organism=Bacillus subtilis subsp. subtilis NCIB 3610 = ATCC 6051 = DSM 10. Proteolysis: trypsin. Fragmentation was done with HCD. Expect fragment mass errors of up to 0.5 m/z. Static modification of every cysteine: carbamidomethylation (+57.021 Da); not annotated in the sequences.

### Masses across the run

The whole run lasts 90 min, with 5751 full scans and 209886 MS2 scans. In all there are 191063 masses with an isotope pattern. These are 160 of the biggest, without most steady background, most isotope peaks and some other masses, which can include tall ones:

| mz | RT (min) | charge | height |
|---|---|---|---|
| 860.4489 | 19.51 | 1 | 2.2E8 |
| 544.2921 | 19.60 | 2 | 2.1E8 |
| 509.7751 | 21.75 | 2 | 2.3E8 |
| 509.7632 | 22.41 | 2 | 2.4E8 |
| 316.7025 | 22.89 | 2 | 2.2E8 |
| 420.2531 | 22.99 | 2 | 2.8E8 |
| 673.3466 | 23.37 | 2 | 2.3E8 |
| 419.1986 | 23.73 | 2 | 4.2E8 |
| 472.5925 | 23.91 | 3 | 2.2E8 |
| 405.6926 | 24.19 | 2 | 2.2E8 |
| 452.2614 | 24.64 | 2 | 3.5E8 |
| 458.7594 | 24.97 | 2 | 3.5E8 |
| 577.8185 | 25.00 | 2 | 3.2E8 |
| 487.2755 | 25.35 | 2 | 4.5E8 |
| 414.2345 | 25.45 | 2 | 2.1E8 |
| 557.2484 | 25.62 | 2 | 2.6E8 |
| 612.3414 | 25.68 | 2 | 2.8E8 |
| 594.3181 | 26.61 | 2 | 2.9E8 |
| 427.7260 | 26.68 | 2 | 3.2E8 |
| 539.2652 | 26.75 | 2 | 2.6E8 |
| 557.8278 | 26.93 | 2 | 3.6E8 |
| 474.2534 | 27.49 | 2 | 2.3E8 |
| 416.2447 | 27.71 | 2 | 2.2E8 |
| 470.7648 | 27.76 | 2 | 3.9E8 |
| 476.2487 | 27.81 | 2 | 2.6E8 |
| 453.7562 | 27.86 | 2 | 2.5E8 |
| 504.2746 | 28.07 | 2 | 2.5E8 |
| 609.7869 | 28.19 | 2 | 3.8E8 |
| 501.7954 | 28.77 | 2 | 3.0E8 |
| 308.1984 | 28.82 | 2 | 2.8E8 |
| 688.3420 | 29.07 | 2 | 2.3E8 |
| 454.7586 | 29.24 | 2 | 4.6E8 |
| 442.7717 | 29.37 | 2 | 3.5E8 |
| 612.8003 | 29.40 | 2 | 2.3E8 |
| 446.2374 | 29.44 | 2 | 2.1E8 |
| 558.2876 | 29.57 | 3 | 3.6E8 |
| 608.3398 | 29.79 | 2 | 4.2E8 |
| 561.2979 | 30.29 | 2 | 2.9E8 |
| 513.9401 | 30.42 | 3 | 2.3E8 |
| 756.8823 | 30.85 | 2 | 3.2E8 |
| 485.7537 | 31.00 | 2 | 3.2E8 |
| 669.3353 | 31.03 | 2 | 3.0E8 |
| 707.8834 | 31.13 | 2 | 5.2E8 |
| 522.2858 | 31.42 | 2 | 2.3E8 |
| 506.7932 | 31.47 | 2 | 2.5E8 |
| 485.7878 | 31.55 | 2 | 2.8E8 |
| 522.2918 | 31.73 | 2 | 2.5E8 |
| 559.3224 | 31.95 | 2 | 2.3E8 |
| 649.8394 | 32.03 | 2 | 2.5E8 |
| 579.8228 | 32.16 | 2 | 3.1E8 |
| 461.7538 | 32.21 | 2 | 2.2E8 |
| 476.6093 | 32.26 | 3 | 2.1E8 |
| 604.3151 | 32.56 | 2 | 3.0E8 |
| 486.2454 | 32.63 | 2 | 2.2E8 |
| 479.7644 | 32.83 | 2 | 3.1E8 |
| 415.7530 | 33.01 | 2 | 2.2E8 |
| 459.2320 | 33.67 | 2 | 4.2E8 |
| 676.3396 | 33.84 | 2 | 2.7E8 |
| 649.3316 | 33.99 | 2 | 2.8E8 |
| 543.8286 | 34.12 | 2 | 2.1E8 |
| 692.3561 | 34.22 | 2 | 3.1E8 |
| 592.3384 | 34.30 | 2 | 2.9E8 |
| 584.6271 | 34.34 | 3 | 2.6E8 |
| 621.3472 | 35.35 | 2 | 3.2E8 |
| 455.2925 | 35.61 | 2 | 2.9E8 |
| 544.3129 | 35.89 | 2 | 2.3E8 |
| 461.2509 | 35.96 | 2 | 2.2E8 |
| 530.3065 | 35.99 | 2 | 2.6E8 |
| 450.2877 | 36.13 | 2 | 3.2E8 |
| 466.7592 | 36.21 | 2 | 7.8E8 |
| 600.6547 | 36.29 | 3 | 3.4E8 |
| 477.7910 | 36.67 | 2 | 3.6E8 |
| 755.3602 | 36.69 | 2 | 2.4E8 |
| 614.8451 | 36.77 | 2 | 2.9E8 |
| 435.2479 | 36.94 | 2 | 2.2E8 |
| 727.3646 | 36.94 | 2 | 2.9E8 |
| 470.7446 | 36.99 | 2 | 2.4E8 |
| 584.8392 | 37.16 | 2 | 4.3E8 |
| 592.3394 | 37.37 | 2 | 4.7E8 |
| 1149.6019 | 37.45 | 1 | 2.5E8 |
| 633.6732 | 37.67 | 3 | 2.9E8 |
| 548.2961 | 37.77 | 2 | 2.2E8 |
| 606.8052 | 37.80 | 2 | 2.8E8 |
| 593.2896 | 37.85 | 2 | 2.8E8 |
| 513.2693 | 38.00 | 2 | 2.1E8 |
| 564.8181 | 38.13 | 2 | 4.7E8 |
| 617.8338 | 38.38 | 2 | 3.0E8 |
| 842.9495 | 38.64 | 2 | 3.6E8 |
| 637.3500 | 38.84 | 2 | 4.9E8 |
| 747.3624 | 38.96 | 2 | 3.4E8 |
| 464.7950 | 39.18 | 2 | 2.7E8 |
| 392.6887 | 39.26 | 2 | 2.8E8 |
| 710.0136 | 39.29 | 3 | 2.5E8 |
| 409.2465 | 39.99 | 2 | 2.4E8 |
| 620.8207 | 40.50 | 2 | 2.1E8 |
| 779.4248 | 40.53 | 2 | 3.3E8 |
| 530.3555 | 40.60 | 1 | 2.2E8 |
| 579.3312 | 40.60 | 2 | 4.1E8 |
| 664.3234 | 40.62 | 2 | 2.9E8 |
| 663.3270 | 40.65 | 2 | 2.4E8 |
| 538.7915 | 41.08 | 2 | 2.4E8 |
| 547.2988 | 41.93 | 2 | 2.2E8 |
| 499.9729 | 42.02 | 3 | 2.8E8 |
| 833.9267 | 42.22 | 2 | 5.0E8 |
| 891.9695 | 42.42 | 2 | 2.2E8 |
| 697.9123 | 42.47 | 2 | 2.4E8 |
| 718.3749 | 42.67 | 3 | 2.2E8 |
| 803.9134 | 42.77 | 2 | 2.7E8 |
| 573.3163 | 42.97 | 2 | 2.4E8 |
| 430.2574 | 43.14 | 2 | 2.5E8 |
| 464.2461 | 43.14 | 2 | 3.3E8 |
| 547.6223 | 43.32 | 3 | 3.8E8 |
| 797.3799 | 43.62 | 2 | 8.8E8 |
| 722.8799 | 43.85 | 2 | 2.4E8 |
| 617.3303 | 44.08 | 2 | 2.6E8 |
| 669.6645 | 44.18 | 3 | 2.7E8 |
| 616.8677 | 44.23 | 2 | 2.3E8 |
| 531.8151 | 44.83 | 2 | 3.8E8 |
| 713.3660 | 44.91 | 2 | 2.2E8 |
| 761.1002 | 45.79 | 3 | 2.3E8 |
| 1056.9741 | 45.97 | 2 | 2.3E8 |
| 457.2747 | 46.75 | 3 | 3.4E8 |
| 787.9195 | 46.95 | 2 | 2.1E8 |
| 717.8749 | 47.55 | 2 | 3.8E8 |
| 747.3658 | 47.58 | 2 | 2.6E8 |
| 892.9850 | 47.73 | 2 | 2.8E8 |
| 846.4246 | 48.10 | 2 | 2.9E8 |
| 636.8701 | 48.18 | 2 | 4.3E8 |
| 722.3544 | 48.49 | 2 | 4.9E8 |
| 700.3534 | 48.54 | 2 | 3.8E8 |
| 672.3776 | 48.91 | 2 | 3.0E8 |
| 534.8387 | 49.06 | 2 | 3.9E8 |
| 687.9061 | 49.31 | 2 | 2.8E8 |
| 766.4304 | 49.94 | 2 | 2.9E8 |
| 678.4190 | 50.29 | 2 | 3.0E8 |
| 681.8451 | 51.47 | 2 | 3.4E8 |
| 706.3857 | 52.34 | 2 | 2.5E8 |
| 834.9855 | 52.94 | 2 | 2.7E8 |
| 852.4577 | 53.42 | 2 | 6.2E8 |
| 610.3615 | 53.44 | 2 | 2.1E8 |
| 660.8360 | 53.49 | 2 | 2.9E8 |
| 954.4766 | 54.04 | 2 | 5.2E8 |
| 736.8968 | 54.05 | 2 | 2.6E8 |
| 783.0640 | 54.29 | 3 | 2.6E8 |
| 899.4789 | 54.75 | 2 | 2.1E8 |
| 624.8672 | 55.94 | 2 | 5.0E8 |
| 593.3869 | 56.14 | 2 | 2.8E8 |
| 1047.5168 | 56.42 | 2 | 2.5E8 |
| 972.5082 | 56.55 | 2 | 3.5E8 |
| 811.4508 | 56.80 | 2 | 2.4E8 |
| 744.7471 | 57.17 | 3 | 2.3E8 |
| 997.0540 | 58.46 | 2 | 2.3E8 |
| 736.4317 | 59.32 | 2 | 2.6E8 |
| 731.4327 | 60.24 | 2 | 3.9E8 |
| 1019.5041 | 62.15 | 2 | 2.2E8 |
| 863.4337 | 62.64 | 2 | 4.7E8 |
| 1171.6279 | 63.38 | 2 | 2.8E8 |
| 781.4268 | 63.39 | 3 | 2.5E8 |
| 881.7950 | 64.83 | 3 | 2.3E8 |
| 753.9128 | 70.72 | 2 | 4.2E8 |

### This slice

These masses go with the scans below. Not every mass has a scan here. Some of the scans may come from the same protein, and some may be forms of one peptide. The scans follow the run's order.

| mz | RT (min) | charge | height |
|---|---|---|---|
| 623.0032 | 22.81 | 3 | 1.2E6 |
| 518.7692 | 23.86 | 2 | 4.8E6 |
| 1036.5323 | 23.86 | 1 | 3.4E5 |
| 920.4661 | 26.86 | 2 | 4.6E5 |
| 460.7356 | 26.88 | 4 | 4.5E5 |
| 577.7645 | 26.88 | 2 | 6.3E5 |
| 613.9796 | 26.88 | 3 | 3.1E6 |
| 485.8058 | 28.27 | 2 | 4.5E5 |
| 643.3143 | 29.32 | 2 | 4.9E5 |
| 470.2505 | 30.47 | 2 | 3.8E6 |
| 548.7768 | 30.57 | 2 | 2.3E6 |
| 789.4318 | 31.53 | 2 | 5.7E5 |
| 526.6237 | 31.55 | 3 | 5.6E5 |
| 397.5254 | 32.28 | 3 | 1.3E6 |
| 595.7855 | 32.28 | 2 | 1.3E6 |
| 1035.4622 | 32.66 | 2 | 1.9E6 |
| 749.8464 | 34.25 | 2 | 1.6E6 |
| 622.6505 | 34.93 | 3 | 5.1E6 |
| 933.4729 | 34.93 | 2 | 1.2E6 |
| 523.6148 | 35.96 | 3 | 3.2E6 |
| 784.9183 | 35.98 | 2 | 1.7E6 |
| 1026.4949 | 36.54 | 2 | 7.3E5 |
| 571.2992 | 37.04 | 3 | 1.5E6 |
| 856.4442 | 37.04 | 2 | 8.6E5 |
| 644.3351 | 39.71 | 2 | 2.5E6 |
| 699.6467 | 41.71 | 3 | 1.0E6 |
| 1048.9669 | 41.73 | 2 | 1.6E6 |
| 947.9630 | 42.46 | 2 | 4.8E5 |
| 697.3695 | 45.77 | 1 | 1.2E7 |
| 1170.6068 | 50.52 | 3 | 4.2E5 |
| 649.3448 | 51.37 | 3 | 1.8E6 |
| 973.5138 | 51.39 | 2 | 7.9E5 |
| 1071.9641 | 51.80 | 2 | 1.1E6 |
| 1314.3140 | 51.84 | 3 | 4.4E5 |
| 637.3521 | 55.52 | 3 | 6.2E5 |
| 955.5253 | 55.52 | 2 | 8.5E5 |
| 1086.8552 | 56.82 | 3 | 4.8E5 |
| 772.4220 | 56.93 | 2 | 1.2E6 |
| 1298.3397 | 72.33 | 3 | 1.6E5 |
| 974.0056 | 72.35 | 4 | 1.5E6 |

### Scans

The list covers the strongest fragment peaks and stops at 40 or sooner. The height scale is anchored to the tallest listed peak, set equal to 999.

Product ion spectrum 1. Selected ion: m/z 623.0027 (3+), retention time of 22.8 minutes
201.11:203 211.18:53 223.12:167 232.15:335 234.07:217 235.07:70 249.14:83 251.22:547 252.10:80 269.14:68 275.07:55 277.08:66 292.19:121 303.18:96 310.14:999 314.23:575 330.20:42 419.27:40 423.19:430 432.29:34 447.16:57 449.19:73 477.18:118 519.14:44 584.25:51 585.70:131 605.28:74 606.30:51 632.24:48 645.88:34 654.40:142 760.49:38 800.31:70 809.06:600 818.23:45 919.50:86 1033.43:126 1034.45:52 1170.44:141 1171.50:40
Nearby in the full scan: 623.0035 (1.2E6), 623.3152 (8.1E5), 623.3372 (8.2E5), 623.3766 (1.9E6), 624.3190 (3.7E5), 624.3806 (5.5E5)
Proposed sequence: LHPLVHHNTSVLSEQR
Certainty: 0.99
Protein: Polyketide synthase PksN (pksN, O31782)
Fragment assignments: 303.18 [y_2] | 432.29 [y_3] | 519.14 [y_4] | 632.24 [y_5] | 919.50 [y_8] | 1033.43 [y_9] | 1170.44 [y_10] | 654.40 [y_11(2+)] | 760.49 [y_13(2+)] | 809.06 [y_14(2+)] | 251.22 [b_2] | 330.20 [b_3-18] | 223.12 [a_2] | 585.70 [y_10(2+) or y_15(3+)] | 1034.45 [y_9 13C] | 1171.50 [y_10 13C]

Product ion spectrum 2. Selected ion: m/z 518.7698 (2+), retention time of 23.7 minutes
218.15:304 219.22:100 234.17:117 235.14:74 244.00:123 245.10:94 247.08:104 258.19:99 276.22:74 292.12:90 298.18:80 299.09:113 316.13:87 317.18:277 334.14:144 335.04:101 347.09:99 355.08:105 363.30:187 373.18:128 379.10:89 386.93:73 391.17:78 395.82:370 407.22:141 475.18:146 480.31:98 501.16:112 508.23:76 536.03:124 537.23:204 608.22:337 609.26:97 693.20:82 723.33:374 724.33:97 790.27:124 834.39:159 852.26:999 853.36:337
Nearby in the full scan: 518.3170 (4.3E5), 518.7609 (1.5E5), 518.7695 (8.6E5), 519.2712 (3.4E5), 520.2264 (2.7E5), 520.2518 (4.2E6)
Proposed sequence: AIEDAGYVAK
Certainty: 0.99
Protein: Polyketide synthase PksN (pksN, O31782)
Fragment assignments: 218.15 [y_2] | 317.18 [y_3] | 480.31 [y_4] | 537.23 [y_5] | 608.22 [y_6] | 723.33 [y_7] | 852.26 [y_8] | 299.09 [y_3-18] | 834.39 [y_8-18] | 609.26 [y_6 13C] | 724.33 [y_7 13C] | 853.36 [y_8 13C]

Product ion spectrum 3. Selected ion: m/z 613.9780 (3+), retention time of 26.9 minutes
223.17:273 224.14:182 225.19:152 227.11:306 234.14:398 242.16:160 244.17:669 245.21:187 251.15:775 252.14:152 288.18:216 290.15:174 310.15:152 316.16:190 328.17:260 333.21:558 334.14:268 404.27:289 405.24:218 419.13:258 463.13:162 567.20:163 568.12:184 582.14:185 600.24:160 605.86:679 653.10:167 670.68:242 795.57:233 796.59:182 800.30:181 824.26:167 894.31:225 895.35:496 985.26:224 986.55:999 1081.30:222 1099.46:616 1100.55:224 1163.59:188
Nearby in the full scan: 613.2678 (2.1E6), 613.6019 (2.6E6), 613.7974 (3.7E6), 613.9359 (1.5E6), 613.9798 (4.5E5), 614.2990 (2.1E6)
Proposed sequence: IHPETVSYIEAHGTGTK
Certainty: 0.90
Protein: Polyketide synthase PksN (pksN, O31782)
Fragment assignments: 463.13 [y_5] | 600.24 [y_6] | 800.30 [y_8] | 1163.59 [y_11] | 795.57 [y_15(2+)] | 251.15 [b_2] | 290.15 [b_5(2+)] | 288.18 [y_3-17] | 223.17 [a_2] | 582.14 [y_11(2+) or y_6-18]

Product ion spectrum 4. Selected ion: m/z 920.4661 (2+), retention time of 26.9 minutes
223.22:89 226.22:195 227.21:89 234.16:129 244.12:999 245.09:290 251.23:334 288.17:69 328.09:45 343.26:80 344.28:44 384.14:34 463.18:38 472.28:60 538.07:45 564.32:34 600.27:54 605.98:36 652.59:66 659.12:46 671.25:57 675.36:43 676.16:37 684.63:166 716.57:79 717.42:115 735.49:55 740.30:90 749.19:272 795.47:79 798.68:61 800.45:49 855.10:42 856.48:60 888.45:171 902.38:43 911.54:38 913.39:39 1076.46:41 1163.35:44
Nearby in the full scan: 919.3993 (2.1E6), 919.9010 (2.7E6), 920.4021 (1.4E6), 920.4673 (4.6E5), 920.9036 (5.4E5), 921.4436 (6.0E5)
Same neutral mass as scan 3, at another charge and at about the same time. Shared peaks include scan 3's b_2, y_5, y_6, y_8 and y_15(2+).
Proposed sequence: IHPETVSYIEAHGTGTK
Certainty: 0.99
Protein: Polyketide synthase PksN (pksN, O31782)
Fragment assignments: 463.18 [y_5] | 600.27 [y_6] | 671.25 [y_7] | 800.45 [y_8] | 913.39 [y_9] | 1076.46 [y_10] | 795.47 [y_15(2+)] | 251.23 [b_2] | 288.17 [y_3-17] | 234.16 [b_2-17] | 223.22 [a_2] | 911.54 [parent-18(2+)]

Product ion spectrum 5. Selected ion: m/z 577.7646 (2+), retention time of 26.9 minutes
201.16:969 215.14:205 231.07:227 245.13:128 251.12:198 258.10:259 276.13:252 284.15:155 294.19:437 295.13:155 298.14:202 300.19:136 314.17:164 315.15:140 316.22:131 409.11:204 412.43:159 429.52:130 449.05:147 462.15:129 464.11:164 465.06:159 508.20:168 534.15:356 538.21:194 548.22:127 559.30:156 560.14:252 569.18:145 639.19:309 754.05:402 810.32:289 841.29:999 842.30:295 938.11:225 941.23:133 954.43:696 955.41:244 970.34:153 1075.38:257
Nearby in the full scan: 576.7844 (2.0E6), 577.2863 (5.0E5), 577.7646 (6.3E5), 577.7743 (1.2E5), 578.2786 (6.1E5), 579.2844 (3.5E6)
Proposed sequence: AELSDTEDFK
Certainty: 0.99
Protein: Polyketide synthase PksN (pksN, O31782)
Fragment assignments: 294.19 [y_2] | 409.11 [y_3] | 538.21 [y_4] | 639.19 [y_5] | 754.05 [y_6] | 841.29 [y_7] | 954.43 [y_8] | 201.16 [b_2] | 314.17 [b_3] | 276.13 [y_2-18] | 842.30 [y_7 13C] | 955.41 [y_8 13C]

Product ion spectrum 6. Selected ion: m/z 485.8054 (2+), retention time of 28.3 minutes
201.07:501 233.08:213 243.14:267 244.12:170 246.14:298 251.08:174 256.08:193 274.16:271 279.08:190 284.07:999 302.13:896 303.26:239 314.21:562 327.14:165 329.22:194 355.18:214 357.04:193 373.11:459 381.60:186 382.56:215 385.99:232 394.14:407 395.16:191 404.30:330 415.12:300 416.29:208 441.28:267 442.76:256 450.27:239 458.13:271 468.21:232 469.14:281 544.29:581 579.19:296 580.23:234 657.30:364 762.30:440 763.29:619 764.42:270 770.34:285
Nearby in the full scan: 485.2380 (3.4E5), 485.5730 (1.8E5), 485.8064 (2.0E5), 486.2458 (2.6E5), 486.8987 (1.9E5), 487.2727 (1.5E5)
Proposed sequence: AELIQLKR
Certainty: 0.99
Protein: Polyketide synthase PksN (pksN, O31782)
Fragment assignments: 544.29 [y_4] | 657.30 [y_5] | 329.22 [y_5(2+)] | 770.34 [y_6] | 385.99 [y_6(2+)] | 450.27 [y_7(2+)] | 201.07 [b_2] | 314.21 [b_3]

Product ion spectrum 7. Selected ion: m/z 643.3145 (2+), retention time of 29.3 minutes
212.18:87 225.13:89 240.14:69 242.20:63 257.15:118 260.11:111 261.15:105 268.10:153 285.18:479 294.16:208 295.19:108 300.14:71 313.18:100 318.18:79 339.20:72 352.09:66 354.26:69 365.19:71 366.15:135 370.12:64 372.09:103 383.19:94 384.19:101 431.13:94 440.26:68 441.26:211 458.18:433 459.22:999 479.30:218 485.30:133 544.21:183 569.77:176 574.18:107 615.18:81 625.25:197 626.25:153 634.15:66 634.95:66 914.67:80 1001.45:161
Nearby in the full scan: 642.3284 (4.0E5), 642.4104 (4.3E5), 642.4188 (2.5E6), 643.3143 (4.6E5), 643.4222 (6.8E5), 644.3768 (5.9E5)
Proposed sequence: FHSYTEQVFK
Certainty: 0.99
Protein: Polyketide synthase PksN (pksN, O31782)
Fragment assignments: 294.16 [y_2] | 914.67 [y_7] | 458.18 [y_7(2+)] | 1001.45 [y_8] | 569.77 [y_9(2+)] | 285.18 [b_2] | 372.09 [b_3] | 383.19 [b_6(2+)] | 354.26 [b_3-18] | 257.15 [a_2] | 634.15 [parent-18(2+)]

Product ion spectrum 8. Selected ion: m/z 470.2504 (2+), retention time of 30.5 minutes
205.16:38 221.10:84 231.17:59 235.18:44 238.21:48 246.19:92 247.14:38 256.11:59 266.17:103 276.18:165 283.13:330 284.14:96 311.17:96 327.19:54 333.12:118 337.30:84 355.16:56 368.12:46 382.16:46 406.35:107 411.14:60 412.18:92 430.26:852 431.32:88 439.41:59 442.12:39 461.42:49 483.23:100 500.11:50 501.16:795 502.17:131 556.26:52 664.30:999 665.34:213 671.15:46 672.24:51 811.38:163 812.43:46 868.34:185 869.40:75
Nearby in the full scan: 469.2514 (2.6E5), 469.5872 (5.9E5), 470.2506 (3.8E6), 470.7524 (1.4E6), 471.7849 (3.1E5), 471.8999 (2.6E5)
Proposed sequence: AGFYAPSVK
Certainty: 0.99
Protein: Polyketide synthase PksN (pksN, O31782)
Fragment assignments: 246.19 [y_2] | 333.12 [y_3] | 430.26 [y_4] | 501.16 [y_5] | 664.30 [y_6] | 811.38 [y_7] | 406.35 [y_7(2+)] | 868.34 [y_8] | 276.18 [b_3] | 412.18 [y_4-18] | 483.23 [y_5-18] | 411.14 [a_4] | 461.42 [parent-18(2+)] | 431.32 [y_4 13C] | 502.17 [y_5 13C] | 665.34 [y_6 13C] | 812.43 [y_7 13C] | 869.40 [y_8 13C]

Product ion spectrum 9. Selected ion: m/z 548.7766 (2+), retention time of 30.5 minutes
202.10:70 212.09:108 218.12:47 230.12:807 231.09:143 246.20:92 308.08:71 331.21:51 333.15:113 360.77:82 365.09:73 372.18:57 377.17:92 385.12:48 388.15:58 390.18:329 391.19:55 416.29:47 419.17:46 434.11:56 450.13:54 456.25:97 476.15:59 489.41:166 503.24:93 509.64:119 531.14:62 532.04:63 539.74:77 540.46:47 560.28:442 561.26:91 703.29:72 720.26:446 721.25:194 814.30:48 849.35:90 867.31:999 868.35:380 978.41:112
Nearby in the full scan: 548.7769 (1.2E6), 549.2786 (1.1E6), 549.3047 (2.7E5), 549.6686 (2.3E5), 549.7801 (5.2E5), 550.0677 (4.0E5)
Proposed sequence: TQFCGIGSVK
Certainty: 0.99
Protein: Polyketide synthase PksN (pksN, O31782) (or a close relative)
Fragment assignments: 246.20 [y_2] | 333.15 [y_3] | 390.18 [y_4] | 503.24 [y_5] | 560.28 [y_6] | 720.26 [y_7] | 360.77 [y_7(2+)] | 867.31 [y_8] | 434.11 [y_8(2+)] | 230.12 [b_2] | 377.17 [b_3] | 372.18 [y_4-18] | 703.29 [y_7-17] | 849.35 [y_8-18] | 978.41 [y_9-17] | 489.41 [y_9-18(2+)] | 212.09 [b_2-18] | 202.10 [a_2] | 539.74 [parent-18(2+)] | 391.19 [y_4 13C] | 561.26 [y_6 13C] | 721.25 [y_7 13C] | 868.35 [y_8 13C]

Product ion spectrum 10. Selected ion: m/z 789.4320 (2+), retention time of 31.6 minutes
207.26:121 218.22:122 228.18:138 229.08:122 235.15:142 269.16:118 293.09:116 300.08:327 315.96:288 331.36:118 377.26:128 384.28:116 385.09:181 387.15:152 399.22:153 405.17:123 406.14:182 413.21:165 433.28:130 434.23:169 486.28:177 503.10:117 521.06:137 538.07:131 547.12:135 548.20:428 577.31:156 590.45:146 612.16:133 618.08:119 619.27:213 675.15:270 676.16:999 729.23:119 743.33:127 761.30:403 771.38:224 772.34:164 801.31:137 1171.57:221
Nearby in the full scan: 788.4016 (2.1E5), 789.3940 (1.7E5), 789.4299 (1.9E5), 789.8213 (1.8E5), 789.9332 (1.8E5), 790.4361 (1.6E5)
Proposed sequence: SVEAVYKGDGQLLAK
Certainty: 0.90
Protein: Polyketide synthase PksN (pksN, O31782)
Fragment assignments: 218.22 [y_2] | 331.36 [y_3] | 801.31 [y_8] | 315.96 [b_3] | 387.15 [b_4] | 486.28 [b_5]

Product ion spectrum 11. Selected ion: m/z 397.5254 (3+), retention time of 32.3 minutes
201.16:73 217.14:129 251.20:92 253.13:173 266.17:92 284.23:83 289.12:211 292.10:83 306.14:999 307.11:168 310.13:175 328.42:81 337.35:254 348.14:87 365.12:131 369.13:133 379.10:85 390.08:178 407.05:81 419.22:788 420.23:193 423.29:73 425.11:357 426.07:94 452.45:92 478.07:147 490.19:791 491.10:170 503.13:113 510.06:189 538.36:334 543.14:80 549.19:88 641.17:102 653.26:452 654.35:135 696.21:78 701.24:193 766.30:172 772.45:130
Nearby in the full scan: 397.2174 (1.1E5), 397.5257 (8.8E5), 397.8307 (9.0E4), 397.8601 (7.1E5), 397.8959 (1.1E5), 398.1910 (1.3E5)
Proposed sequence: DGDHIYAIMR
Certainty: 0.99
Protein: Polyketide synthase PksN (pksN, O31782)
Fragment assignments: 306.14 [y_2] | 419.22 [y_3] | 490.19 [y_4] | 653.26 [y_5] | 766.30 [y_6] | 452.45 [y_7(2+)] | 510.06 [y_8(2+)] | 538.36 [y_9(2+)] | 425.11 [b_4] | 701.24 [b_6] | 772.45 [b_7] | 289.12 [y_2-17] | 201.16 [y_3-18(2+)] | 407.05 [b_4-18] | 420.23 [y_3 13C] | 426.07 [b_4 13C] | 491.10 [y_4 13C] | 654.35 [y_5 13C]

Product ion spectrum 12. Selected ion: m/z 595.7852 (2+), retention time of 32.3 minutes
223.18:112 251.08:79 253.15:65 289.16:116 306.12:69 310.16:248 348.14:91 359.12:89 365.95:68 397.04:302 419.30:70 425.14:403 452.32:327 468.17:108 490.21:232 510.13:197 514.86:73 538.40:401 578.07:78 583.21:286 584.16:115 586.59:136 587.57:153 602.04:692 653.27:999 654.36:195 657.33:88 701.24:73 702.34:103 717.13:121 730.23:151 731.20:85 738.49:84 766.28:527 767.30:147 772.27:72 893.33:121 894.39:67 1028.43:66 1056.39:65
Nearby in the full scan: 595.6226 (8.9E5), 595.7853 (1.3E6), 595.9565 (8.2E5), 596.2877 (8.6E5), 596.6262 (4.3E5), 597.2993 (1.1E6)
The same neutral mass as scan 11, in a different charge state and at about the same time. Recurring here: that scan's b_6, b_7, y_2, y_3, y_4, y_5, y_6 and y_7(2+).
Proposed sequence: DGDHIYAIMR
Certainty: 0.99
Protein: Polyketide synthase PksN (pksN, O31782)
Fragment assignments: 306.12 [y_2] | 419.30 [y_3] | 490.21 [y_4] | 653.27 [y_5] | 766.28 [y_6] | 452.32 [y_7(2+)] | 425.14 [b_4] | 701.24 [b_6] | 772.27 [b_7] | 289.16 [y_2-17] | 397.04 [a_4] | 510.13 [a_5 or y_8(2+)] | 538.40 [y_9(2+) or b_5] | 586.59 [parent-18(2+)] | 587.57 [parent-17(2+)] | 654.36 [y_5 13C] | 767.30 [y_6 13C]

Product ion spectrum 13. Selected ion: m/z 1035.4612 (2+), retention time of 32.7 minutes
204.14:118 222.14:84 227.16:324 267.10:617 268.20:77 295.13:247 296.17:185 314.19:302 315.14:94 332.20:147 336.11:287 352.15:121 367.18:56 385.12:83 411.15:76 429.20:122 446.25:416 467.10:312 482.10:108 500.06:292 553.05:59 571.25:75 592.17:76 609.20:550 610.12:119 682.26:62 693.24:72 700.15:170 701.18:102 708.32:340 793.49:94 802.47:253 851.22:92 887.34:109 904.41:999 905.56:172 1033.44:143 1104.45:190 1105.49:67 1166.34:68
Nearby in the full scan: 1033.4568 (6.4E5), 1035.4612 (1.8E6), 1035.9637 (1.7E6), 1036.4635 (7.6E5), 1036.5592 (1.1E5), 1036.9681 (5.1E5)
Proposed sequence: MYGDPESADAEPVVYNQGK
Certainty: 0.99
Protein: Polyketide synthase PksN (pksN, O31782)
Fragment assignments: 204.14 [y_2] | 332.20 [y_3] | 446.25 [y_4] | 609.20 [y_5] | 708.32 [y_6] | 904.41 [y_8] | 1033.44 [y_9] | 1104.45 [y_10] | 553.05 [y_10(2+)] | 802.47 [y_15(2+)] | 295.13 [b_2] | 352.15 [b_3] | 467.10 [b_4] | 693.24 [b_6] | 851.22 [b_8] | 1166.34 [b_11] | 314.19 [y_3-18] | 429.20 [y_4-17] | 592.17 [y_5-17] | 887.34 [y_8-17] | 793.49 [y_15-18(2+)] | 267.10 [a_2] | 610.12 [y_5 13C] | 905.56 [y_8 13C] | 1105.49 [y_10 13C]

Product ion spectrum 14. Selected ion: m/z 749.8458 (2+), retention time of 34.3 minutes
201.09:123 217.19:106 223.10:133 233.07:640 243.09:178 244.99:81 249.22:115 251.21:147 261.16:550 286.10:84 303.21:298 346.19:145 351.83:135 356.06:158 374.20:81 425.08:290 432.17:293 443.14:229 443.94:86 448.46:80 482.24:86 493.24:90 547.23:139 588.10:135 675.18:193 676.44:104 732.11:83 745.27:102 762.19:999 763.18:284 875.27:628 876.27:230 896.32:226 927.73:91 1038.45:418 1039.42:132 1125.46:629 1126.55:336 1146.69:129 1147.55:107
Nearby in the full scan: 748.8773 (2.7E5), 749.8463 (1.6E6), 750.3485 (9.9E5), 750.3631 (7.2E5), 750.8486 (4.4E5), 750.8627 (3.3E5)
Proposed sequence: EMLSYISQDEQR
Certainty: 0.99
Protein: Polyketide synthase PksN (pksN, O31782)
Fragment assignments: 303.21 [y_2] | 432.17 [y_3] | 547.23 [y_4] | 675.18 [y_5] | 762.19 [y_6] | 875.27 [y_7] | 1038.45 [y_8] | 1125.46 [y_9] | 261.16 [b_2] | 374.20 [b_3] | 286.10 [y_2-17] | 745.27 [y_6-17] | 676.44 [y_11-18(2+)] | 243.09 [b_2-18] | 356.06 [b_3-18] | 443.14 [b_4-18] | 233.07 [a_2] | 346.19 [a_3] | 763.18 [y_6 13C] | 876.27 [y_7 13C] | 1039.42 [y_8 13C] | 1126.55 [y_9 13C]

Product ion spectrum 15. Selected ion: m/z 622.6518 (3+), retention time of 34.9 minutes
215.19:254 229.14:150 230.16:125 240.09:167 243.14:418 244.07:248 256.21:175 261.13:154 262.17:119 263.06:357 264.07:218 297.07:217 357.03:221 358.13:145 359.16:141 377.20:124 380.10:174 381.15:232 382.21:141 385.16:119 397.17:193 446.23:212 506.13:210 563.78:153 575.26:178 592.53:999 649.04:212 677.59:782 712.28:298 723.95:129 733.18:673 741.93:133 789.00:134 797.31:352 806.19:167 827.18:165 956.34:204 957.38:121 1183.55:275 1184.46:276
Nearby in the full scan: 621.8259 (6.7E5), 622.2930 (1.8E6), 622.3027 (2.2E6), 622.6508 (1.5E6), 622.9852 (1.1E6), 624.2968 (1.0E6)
Proposed sequence: AAIEQGIGGLEDHETGIR
Certainty: 0.99
Protein: Polyketide synthase PksN (pksN, O31782)
Fragment assignments: 446.23 [y_4] | 575.26 [y_5] | 712.28 [y_6] | 956.34 [y_8] | 563.78 [y_10(2+)] | 1183.55 [y_11] | 592.53 [y_11(2+)] | 649.04 [y_12(2+)] | 677.59 [y_13(2+)] | 806.19 [y_15(2+)] | 256.21 [b_3] | 385.16 [b_4] | 797.31 [b_9] | 957.38 [y_8 13C]

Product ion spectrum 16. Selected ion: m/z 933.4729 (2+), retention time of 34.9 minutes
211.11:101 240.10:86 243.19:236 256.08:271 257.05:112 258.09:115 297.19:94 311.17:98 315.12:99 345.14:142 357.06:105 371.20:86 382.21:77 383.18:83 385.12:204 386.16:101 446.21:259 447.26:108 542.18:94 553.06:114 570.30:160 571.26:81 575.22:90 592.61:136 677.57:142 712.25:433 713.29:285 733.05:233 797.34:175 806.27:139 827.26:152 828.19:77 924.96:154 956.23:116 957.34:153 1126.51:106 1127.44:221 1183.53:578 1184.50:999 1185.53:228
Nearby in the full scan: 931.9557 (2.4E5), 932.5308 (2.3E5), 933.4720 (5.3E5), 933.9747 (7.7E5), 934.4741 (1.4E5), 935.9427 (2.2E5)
Same neutral mass as scan 15, at another charge and at about the same time. Shared peaks include that scan's b_4, b_9, y_4, y_5, y_6, y_8, y_11 and y_15(2+).
Proposed sequence: AAIEQGIGGLEDHETGIR
Certainty: 0.99
Protein: Polyketide synthase PksN (pksN, O31782)
Fragment assignments: 345.14 [y_3] | 446.21 [y_4] | 575.22 [y_5] | 712.25 [y_6] | 827.26 [y_7] | 956.23 [y_8] | 1126.51 [y_10] | 1183.53 [y_11] | 806.27 [y_15(2+)] | 256.08 [b_3] | 385.12 [b_4] | 570.30 [b_6] | 797.34 [b_9] | 357.06 [a_4] | 542.18 [a_6] | 447.26 [y_4 13C] | 828.19 [y_7 13C]

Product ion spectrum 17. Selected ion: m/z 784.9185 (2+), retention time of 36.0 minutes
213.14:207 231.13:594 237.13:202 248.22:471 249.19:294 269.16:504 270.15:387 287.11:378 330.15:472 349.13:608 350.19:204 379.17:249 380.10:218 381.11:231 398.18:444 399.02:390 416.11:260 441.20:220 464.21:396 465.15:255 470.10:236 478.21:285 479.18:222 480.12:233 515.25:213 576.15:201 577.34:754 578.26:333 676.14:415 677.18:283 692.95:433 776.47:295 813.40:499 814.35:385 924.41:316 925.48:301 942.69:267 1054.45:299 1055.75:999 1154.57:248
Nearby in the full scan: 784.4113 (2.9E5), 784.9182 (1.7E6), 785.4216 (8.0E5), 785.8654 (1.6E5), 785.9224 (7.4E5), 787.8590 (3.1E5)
Proposed sequence: GQTEVIQHVLDTTK
Certainty: 0.99
Protein: Polyketide synthase PksN (pksN, O31782)
Fragment assignments: 248.22 [y_2] | 349.13 [y_3] | 464.21 [y_4] | 577.34 [y_5] | 813.40 [y_7] | 1054.45 [y_9] | 287.11 [b_3] | 416.11 [b_4] | 515.25 [b_5] | 231.13 [y_2-17] | 269.16 [b_3-18] | 398.18 [b_4-18] | 350.19 [y_3 13C] | 578.26 [y_5 13C]

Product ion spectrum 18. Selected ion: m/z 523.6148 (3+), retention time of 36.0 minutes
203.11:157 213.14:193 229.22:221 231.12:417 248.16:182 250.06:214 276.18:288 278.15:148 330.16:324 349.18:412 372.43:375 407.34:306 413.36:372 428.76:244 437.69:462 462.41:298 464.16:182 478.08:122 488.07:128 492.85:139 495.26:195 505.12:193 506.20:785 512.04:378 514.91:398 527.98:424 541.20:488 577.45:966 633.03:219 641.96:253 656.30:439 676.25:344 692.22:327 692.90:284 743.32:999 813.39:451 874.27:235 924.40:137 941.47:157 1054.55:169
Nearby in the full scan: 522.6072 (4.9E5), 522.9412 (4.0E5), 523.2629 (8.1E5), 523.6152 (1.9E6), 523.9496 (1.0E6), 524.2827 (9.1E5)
The same neutral mass as scan 17, in a different charge state and at about the same time. Shared peaks include that scan's y_2, y_3, y_4, y_7 and y_9.
Proposed sequence: GQTEVIQHVLDTTK
Certainty: 0.99
Protein: Polyketide synthase PksN (pksN, O31782)
Fragment assignments: 248.16 [y_2] | 349.18 [y_3] | 464.16 [y_4] | 676.25 [y_6] | 813.39 [y_7] | 407.34 [y_7(2+)] | 941.47 [y_8] | 1054.55 [y_9] | 527.98 [y_9(2+)] | 641.96 [y_11(2+)] | 692.22 [y_12(2+)] | 924.40 [y_8-17] | 633.03 [y_11-18(2+)] | 462.41 [y_8-18(2+) or y_12(3+)] | 577.45 [y_10(2+) or y_5]

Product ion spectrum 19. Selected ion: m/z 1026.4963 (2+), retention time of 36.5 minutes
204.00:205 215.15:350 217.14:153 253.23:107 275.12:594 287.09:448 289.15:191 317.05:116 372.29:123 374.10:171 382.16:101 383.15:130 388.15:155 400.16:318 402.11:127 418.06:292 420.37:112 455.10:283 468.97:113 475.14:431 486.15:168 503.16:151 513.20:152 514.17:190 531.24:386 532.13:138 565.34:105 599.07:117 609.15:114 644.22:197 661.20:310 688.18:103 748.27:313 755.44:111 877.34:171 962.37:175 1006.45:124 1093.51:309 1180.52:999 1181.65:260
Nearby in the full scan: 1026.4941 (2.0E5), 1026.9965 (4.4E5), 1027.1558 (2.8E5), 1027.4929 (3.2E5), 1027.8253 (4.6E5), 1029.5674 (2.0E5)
Proposed sequence: LTGQMIEVSSEESGESIAGK
Certainty: 0.99
Protein: Polyketide synthase PksN (pksN, O31782)
Fragment assignments: 204.00 [y_2] | 275.12 [y_3] | 388.15 [y_4] | 475.14 [y_5] | 661.20 [y_7] | 748.27 [y_8] | 877.34 [y_9] | 1006.45 [y_10] | 1093.51 [y_11] | 1180.52 [y_12] | 215.15 [b_2] | 400.16 [b_4] | 531.24 [b_5] | 644.22 [b_6] | 382.16 [b_4-18] | 383.15 [b_4-17] | 513.20 [b_5-18] | 514.17 [b_5-17] | 755.44 [b_7-18] | 372.29 [a_4] | 503.16 [a_5] | 532.13 [b_5 13C] | 1181.65 [y_12 13C]

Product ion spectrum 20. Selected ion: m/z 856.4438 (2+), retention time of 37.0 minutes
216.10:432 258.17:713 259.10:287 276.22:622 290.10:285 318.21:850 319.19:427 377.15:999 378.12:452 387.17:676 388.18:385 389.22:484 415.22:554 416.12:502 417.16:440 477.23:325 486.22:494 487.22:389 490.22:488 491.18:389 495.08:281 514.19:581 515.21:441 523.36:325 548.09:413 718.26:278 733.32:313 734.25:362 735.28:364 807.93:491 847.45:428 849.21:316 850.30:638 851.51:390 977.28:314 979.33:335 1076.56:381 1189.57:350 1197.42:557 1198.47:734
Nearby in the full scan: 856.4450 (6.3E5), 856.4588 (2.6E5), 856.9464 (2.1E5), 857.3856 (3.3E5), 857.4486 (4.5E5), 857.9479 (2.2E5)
Proposed sequence: TNIGHLDTAAGLAGCIK
Certainty: 0.90
Protein: Polyketide synthase PksN (pksN, O31782) (or a close relative)
Fragment assignments: 477.23 [y_4] | 548.09 [y_5] | 718.26 [y_7] | 1076.56 [y_11] | 1189.57 [y_12] | 216.10 [b_2] | 523.36 [b_5] | 733.32 [b_7-18] | 734.25 [b_7-17] | 495.08 [a_5] | 847.45 [parent-18(2+)]

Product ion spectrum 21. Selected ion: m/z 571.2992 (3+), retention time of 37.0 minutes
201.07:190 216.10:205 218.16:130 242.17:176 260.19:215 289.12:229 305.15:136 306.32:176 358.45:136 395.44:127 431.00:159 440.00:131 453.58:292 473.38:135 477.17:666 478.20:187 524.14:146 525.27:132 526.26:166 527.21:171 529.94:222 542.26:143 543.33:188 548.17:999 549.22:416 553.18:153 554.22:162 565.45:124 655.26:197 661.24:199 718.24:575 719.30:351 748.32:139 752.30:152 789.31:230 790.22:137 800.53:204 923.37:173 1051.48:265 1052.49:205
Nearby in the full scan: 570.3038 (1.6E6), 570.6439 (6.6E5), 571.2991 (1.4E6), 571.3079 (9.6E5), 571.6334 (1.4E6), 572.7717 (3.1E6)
Same neutral mass as scan 20, at another charge and at about the same time. The peaks in common include that scan's b_2, y_4, y_5 and y_7.
Proposed sequence: TNIGHLDTAAGLAGCIK
Certainty: 0.99
Protein: Polyketide synthase PksN (pksN, O31782) (or a close relative)
Fragment assignments: 260.19 [y_2] | 477.17 [y_4] | 548.17 [y_5] | 661.24 [y_6] | 718.24 [y_7] | 789.31 [y_8] | 395.44 [y_8(2+)] | 431.00 [y_9(2+)] | 216.10 [b_2] | 923.37 [b_9] | 1051.48 [b_11] | 526.26 [b_11(2+)] | 242.17 [y_2-18] | 565.45 [parent-18(3+)] | 478.20 [y_4 13C] | 549.22 [y_5 13C] | 719.30 [y_7 13C] | 790.22 [y_8 13C] | 1052.49 [b_11 13C]

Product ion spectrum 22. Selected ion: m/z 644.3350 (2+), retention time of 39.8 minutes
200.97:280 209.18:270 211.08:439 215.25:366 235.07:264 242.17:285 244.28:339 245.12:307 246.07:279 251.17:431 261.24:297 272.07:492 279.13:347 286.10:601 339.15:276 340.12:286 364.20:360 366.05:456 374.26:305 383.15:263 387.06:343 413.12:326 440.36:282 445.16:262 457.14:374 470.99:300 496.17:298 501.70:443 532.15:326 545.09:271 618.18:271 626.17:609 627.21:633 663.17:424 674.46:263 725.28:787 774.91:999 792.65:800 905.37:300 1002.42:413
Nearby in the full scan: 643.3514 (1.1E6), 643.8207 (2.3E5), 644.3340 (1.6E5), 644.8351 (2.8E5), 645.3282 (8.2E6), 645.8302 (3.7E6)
Proposed sequence: LGDPIEMSALNK
Certainty: 0.99
Protein: Polyketide synthase PksN (pksN, O31782)
Fragment assignments: 261.24 [y_2] | 374.26 [y_3] | 445.16 [y_4] | 532.15 [y_5] | 663.17 [y_6] | 905.37 [y_8] | 1002.42 [y_9] | 501.70 [y_9(2+)] | 286.10 [b_3] | 383.15 [b_4] | 496.17 [b_5]

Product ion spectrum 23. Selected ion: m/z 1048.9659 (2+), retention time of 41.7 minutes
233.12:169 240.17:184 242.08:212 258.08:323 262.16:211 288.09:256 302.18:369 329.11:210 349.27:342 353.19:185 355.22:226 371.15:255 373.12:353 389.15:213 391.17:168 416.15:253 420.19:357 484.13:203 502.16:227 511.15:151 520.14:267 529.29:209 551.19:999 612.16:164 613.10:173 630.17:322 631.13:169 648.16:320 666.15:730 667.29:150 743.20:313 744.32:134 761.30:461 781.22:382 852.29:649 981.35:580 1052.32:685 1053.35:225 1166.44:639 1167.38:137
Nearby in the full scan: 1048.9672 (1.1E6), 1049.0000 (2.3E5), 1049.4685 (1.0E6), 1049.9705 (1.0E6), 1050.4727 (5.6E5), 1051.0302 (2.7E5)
Proposed sequence: MTSAEQLLGNAEADDMASSR
Certainty: 0.99
Protein: Polyketide synthase PksN (pksN, O31782)
Fragment assignments: 262.16 [y_2] | 349.27 [y_3] | 420.19 [y_4] | 551.19 [y_5] | 666.15 [y_6] | 781.22 [y_7] | 852.29 [y_8] | 981.35 [y_9] | 1052.32 [y_10] | 1166.44 [y_11] | 612.16 [y_12(2+)] | 233.12 [b_2] | 391.17 [b_4] | 520.14 [b_5] | 648.16 [b_6] | 761.30 [b_7] | 373.12 [b_4-18] | 502.16 [b_5-18] | 630.17 [b_6-18] | 743.20 [b_7-18] | 667.29 [y_6 13C] | 1053.35 [y_10 13C] | 1167.38 [y_11 13C]

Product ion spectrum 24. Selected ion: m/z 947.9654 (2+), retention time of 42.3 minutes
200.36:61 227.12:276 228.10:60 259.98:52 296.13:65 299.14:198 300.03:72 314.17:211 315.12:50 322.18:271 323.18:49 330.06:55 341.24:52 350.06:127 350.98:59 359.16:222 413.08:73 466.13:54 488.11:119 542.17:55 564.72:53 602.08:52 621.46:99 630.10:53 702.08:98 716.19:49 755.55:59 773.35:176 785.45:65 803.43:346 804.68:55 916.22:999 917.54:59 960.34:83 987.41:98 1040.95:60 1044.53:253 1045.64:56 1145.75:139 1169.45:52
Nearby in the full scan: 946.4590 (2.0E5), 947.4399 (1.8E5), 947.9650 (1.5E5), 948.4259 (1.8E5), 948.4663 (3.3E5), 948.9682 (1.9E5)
Proposed sequence: YWPESSTGAITTIEPSR
Certainty: 0.99
Protein: Polyketide synthase PksN (pksN, O31782)
Fragment assignments: 359.16 [y_3] | 488.11 [y_4] | 702.08 [y_6] | 803.43 [y_7] | 916.22 [y_8] | 987.41 [y_9] | 1044.53 [y_10] | 1145.75 [y_11] | 773.35 [y_15(2+)] | 350.06 [b_2] | 341.24 [y_3-18] | 785.45 [y_7-18] | 322.18 [a_2] | 1045.64 [y_10 13C]

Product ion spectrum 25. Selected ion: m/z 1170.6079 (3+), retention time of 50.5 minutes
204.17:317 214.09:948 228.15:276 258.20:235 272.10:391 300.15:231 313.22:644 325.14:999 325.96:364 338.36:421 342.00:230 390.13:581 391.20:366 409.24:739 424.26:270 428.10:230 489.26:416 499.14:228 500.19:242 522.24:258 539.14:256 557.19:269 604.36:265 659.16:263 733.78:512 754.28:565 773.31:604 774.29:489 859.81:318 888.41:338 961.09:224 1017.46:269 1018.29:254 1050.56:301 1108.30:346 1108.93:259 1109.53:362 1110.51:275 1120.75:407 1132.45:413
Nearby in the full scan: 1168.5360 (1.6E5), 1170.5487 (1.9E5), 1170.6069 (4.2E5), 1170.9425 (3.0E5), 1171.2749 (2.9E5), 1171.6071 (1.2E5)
Proposed sequence: NVVWVRPVVAGSEPVQVNIGLYDEDGGHIAYR via the M+1 peak
Certainty: 0.85
Protein: Polyketide synthase PksN (pksN, O31782)
Fragment assignments: 338.36 [y_2] | 409.24 [y_3] | 522.24 [y_4] | 659.16 [y_5] | 773.31 [y_7] | 888.41 [y_8] | 1017.46 [y_9] | 1132.45 [y_10] | 214.09 [b_2] | 313.22 [b_3] | 499.14 [b_4] | 754.28 [b_6] | 1120.75 [b_10] | 859.81 [b_16(2+)]

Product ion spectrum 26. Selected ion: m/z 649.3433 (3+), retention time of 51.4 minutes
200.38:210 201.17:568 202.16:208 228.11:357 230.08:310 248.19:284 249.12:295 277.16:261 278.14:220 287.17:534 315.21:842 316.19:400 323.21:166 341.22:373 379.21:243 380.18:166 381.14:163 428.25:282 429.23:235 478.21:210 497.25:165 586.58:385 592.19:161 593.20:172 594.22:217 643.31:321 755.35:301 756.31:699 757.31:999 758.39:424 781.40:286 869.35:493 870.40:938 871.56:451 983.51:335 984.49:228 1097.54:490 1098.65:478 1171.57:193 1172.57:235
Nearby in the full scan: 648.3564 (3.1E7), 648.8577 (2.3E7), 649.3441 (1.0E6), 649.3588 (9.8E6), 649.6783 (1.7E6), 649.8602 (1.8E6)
Proposed sequence: DNGVYLISGGAGGLGHIFAK
Certainty: 0.90
Protein: Polyketide synthase PksN (pksN, O31782)
Fragment assignments: 478.21 [y_4] | 1171.57 [y_13] | 586.58 [y_13(2+)] | 781.40 [y_16(2+)] | 230.08 [b_2] | 287.17 [b_3] | 757.31 [b_7-18] | 758.39 [b_7-18 13C]

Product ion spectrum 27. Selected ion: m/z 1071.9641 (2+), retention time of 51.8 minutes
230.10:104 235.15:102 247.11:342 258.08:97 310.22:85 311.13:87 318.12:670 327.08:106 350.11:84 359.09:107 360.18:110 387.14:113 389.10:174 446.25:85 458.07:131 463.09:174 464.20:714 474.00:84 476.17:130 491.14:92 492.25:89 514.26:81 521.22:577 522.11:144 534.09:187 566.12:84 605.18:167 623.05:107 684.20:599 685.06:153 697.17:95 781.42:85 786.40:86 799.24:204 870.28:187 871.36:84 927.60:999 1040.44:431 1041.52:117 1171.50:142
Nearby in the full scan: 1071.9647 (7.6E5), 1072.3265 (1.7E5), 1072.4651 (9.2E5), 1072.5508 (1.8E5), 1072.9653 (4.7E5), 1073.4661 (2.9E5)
Proposed sequence: MDAASFYEGMIGADYGPGYK
Certainty: 0.99
Protein: Polyketide synthase PksN (pksN, O31782)
Fragment assignments: 310.22 [y_2] | 464.20 [y_4] | 521.22 [y_5] | 684.20 [y_6] | 799.24 [y_7] | 870.28 [y_8] | 927.60 [y_9] | 1040.44 [y_10] | 1171.50 [y_11] | 247.11 [b_2] | 318.12 [b_3] | 389.10 [b_4] | 476.17 [b_5] | 623.05 [b_6] | 786.40 [b_7] | 350.11 [y_3-17] | 446.25 [y_4-18] | 458.07 [b_5-18] | 605.18 [b_6-18] | 522.11 [y_5 13C] | 685.06 [y_6 13C] | 871.36 [y_8 13C] | 1041.52 [y_10 13C]

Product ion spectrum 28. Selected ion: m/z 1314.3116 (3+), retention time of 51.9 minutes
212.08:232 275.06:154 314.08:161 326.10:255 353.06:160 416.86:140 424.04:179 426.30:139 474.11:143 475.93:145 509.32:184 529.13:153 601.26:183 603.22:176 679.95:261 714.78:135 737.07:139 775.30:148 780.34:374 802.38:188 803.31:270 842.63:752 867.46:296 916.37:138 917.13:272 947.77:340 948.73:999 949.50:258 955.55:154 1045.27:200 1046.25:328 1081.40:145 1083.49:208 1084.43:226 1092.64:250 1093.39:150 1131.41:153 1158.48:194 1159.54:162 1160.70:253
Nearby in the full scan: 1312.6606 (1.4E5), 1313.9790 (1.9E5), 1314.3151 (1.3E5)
Proposed sequence: VAMSLYHNELAPTINCTEPNPDIKFESSPFYVVR via the M+2 peak
Certainty: 0.60
Could also be: VAMSLYHNELAPTINCTEPN(+0.98)PDIKFESSPFYVVR via the M+1 peak, probability 0.20
Protein: Polyketide synthase PksN (pksN, O31782), if the peptide is right
Fragment assignments, taking the likeliest candidate: 780.34 [y_6] | 867.46 [y_7] | 1083.49 [y_9] | 679.95 [y_11(2+)] | 842.63 [y_14(2+)] | 947.77 [y_16(2+)] | 802.38 [b_7] | 916.37 [b_8] | 1045.27 [b_9] | 1158.48 [b_10] | 1159.54 [b_10 13C]

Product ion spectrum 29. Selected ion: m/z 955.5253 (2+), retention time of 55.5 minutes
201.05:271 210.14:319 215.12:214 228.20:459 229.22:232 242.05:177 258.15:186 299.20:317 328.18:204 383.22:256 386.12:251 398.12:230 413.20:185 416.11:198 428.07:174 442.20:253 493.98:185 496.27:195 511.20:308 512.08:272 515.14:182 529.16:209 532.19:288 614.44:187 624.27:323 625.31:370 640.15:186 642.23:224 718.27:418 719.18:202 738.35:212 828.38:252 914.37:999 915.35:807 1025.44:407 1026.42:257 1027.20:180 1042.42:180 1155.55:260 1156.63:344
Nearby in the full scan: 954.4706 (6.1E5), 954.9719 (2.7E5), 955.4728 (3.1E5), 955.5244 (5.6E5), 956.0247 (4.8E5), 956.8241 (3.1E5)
Proposed sequence: INAETLLLQPVWQEQK
Certainty: 0.99
Protein: Polyketide synthase PksN (pksN, O31782)
Fragment assignments: 532.19 [y_4] | 718.27 [y_5] | 914.37 [y_7] | 1042.42 [y_8] | 1155.55 [y_9] | 228.20 [b_2] | 299.20 [b_3] | 428.07 [b_4] | 529.16 [b_5] | 642.23 [b_6] | 258.15 [y_2-17] | 386.12 [y_3-18] | 515.14 [y_4-17] | 1025.44 [y_8-17] | 210.14 [b_2-18] | 511.20 [b_5-18] | 624.27 [b_6-18] | 625.31 [b_6-17] | 738.35 [b_7-17] | 719.18 [y_5 13C] | 1026.42 [y_8-17 13C]

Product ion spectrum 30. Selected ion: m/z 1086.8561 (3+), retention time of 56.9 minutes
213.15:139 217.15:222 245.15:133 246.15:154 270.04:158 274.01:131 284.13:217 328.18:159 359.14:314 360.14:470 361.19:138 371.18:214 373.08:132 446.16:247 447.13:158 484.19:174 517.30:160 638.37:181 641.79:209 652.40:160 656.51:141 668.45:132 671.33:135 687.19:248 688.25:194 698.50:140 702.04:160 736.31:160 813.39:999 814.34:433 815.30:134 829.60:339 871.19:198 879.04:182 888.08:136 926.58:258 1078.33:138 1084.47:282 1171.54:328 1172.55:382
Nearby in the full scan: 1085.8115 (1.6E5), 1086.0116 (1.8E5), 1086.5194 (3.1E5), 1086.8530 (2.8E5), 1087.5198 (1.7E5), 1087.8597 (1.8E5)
Proposed sequence: ETTEGHESPDGYVSWVLAQSGTIPTMISHK via the M+1 peak
Certainty: 0.90
Protein: Polyketide synthase PksN (pksN, O31782)
Fragment assignments: 284.13 [y_2] | 371.18 [y_3] | 484.19 [y_4] | 359.14 [y_6(2+)] | 813.39 [y_7] | 926.58 [y_8] | 1084.47 [y_10] | 1171.54 [y_11] | 328.18 [b_6(2+)] | 871.19 [b_8] | 702.04 [b_13(2+)] | 888.08 [b_16(2+)] | 829.60 [b_15-18(2+)] | 879.04 [b_16-18(2+)] | 652.40 [b_12(2+) or y_18(3+)] | 814.34 [y_7 13C]

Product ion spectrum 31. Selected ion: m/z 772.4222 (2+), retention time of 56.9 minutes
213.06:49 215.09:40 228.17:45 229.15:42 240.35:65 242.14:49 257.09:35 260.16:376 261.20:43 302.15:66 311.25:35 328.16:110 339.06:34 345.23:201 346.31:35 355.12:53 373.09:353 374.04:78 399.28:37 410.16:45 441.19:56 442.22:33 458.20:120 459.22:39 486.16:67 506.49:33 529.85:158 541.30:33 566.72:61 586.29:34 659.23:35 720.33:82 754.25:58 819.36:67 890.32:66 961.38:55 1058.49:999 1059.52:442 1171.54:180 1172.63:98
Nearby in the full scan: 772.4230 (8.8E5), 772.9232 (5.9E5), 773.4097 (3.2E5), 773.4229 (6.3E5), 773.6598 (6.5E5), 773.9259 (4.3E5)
Proposed sequence: GMAILPAAVTLEMAR
Certainty: 0.99
Protein: Polyketide synthase PksN (pksN, O31782)
Fragment assignments: 720.33 [y_6] | 819.36 [y_7] | 410.16 [y_7(2+)] | 890.32 [y_8] | 961.38 [y_9] | 1058.49 [y_10] | 529.85 [y_10(2+)] | 1171.54 [y_11] | 586.29 [y_11(2+)] | 260.16 [b_3] | 373.09 [b_4] | 486.16 [b_5] | 242.14 [b_3-18] | 355.12 [b_4-18] | 345.23 [a_4] | 458.20 [a_5] | 374.04 [b_4 13C] | 1059.52 [y_10 13C] | 1172.63 [y_11 13C]

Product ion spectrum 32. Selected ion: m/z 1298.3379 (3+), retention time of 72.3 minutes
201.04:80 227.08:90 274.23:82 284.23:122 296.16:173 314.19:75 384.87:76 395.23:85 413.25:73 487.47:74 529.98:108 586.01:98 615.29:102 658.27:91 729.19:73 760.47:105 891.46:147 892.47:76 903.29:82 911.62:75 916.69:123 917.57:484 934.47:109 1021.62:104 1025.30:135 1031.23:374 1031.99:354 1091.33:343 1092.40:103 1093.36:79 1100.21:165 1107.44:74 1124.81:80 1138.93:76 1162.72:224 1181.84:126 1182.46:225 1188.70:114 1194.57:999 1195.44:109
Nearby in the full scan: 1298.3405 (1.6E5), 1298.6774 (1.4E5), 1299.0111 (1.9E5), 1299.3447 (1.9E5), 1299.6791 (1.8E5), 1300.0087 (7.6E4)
Proposed sequence: LSLPESVAHTLGDYVLHPSVMDGALQAAEYLQNVVR
Certainty: 0.90
Protein: Polyketide synthase PksN (pksN, O31782)
Fragment assignments: 274.23 [y_2] | 615.29 [y_5] | 891.46 [y_7] | 1162.72 [y_10] | 1031.23 [y_19(2+)] | 201.04 [b_2] | 314.19 [b_3] | 934.47 [b_9] | 1181.84 [b_22(2+)] | 296.16 [b_3-18] | 892.47 [y_7 13C]

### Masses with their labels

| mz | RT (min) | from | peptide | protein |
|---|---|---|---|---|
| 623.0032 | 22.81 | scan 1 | LHPLVHHNTSVLSEQR | pksN |
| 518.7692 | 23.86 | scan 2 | AIEDAGYVAK | pksN |
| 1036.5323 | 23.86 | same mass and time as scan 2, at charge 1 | AIEDAGYVAK | pksN |
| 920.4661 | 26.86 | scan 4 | IHPETVSYIEAHGTGTK | pksN |
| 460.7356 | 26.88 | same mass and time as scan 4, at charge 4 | IHPETVSYIEAHGTGTK | pksN |
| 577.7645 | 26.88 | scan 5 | AELSDTEDFK | pksN |
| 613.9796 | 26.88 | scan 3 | IHPETVSYIEAHGTGTK | pksN |
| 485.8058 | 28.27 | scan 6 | AELIQLKR | pksN |
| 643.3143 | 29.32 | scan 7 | FHSYTEQVFK | pksN |
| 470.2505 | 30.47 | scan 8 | AGFYAPSVK | pksN |
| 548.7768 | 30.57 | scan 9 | TQFCGIGSVK | pksN (or a close relative) |
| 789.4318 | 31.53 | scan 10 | SVEAVYKGDGQLLAK | pksN |
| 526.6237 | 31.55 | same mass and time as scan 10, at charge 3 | SVEAVYKGDGQLLAK | pksN |
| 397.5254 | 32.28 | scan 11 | DGDHIYAIMR | pksN |
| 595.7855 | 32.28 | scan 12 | DGDHIYAIMR | pksN |
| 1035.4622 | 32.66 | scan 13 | MYGDPESADAEPVVYNQGK | pksN |
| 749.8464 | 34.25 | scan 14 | EMLSYISQDEQR | pksN |
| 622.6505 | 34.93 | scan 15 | AAIEQGIGGLEDHETGIR | pksN |
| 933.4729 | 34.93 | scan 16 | AAIEQGIGGLEDHETGIR | pksN |
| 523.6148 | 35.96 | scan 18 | GQTEVIQHVLDTTK | pksN |
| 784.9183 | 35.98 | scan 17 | GQTEVIQHVLDTTK | pksN |
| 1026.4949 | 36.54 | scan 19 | LTGQMIEVSSEESGESIAGK | pksN |
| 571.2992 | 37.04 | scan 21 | TNIGHLDTAAGLAGCIK | pksN (or a close relative) |
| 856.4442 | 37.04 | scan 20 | TNIGHLDTAAGLAGCIK | pksN (or a close relative) |
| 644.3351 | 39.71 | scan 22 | LGDPIEMSALNK | pksN |
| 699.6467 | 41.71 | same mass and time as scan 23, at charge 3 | MTSAEQLLGNAEADDMASSR | pksN |
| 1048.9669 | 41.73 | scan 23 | MTSAEQLLGNAEADDMASSR | pksN |
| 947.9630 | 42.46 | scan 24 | YWPESSTGAITTIEPSR | pksN |
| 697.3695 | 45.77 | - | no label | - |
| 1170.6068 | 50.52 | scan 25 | NVVWVRPVVAGSEPVQVNIGLYDEDGGHIAYR via the M+1 peak | pksN |
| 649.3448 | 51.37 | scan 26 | DNGVYLISGGAGGLGHIFAK | pksN |
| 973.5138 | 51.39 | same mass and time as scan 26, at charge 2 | DNGVYLISGGAGGLGHIFAK | pksN |
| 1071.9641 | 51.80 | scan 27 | MDAASFYEGMIGADYGPGYK | pksN |
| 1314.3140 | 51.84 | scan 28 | VAMSLYHNELAPTINCTEPNPDIKFESSPFYVVR via the M+2 peak (uncertain) | pksN, if the peptide is right |
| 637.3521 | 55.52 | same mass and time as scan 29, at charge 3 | INAETLLLQPVWQEQK | pksN |
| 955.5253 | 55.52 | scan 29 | INAETLLLQPVWQEQK | pksN |
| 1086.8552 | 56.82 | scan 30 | ETTEGHESPDGYVSWVLAQSGTIPTMISHK via the M+1 peak | pksN |
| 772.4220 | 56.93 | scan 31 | GMAILPAAVTLEMAR | pksN |
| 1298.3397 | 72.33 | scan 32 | LSLPESVAHTLGDYVLHPSVMDGALQAAEYLQNVVR | pksN |
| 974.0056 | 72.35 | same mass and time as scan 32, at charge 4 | LSLPESVAHTLGDYVLHPSVMDGALQAAEYLQNVVR | pksN |

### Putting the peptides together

- Scans 1, 2, 3, 4, 5, 6, 7, 8, 9, 10, 11, 12, 13, 14, 15, 16, 17, 18, 19, 20, 21, 22, 23, 24, 25, 26, 27, 29, 30, 31 and 32: 26 peptides of Polyketide synthase PksN (pksN, O31782). These scans cover residues 1186-1195, 1218-1247, 1342-1351, 1363-1414, 1423-1449, 1550-1561, 1618-1637, 1682-1714, 1733-1765, 1768-1826, 1844-1924, 1997-2012, 2063-2072, 2118-2137 and 2177-2196 of its 5488 residues. 2 of the peptides could also come from a close relative. Scan 28 may belong here too.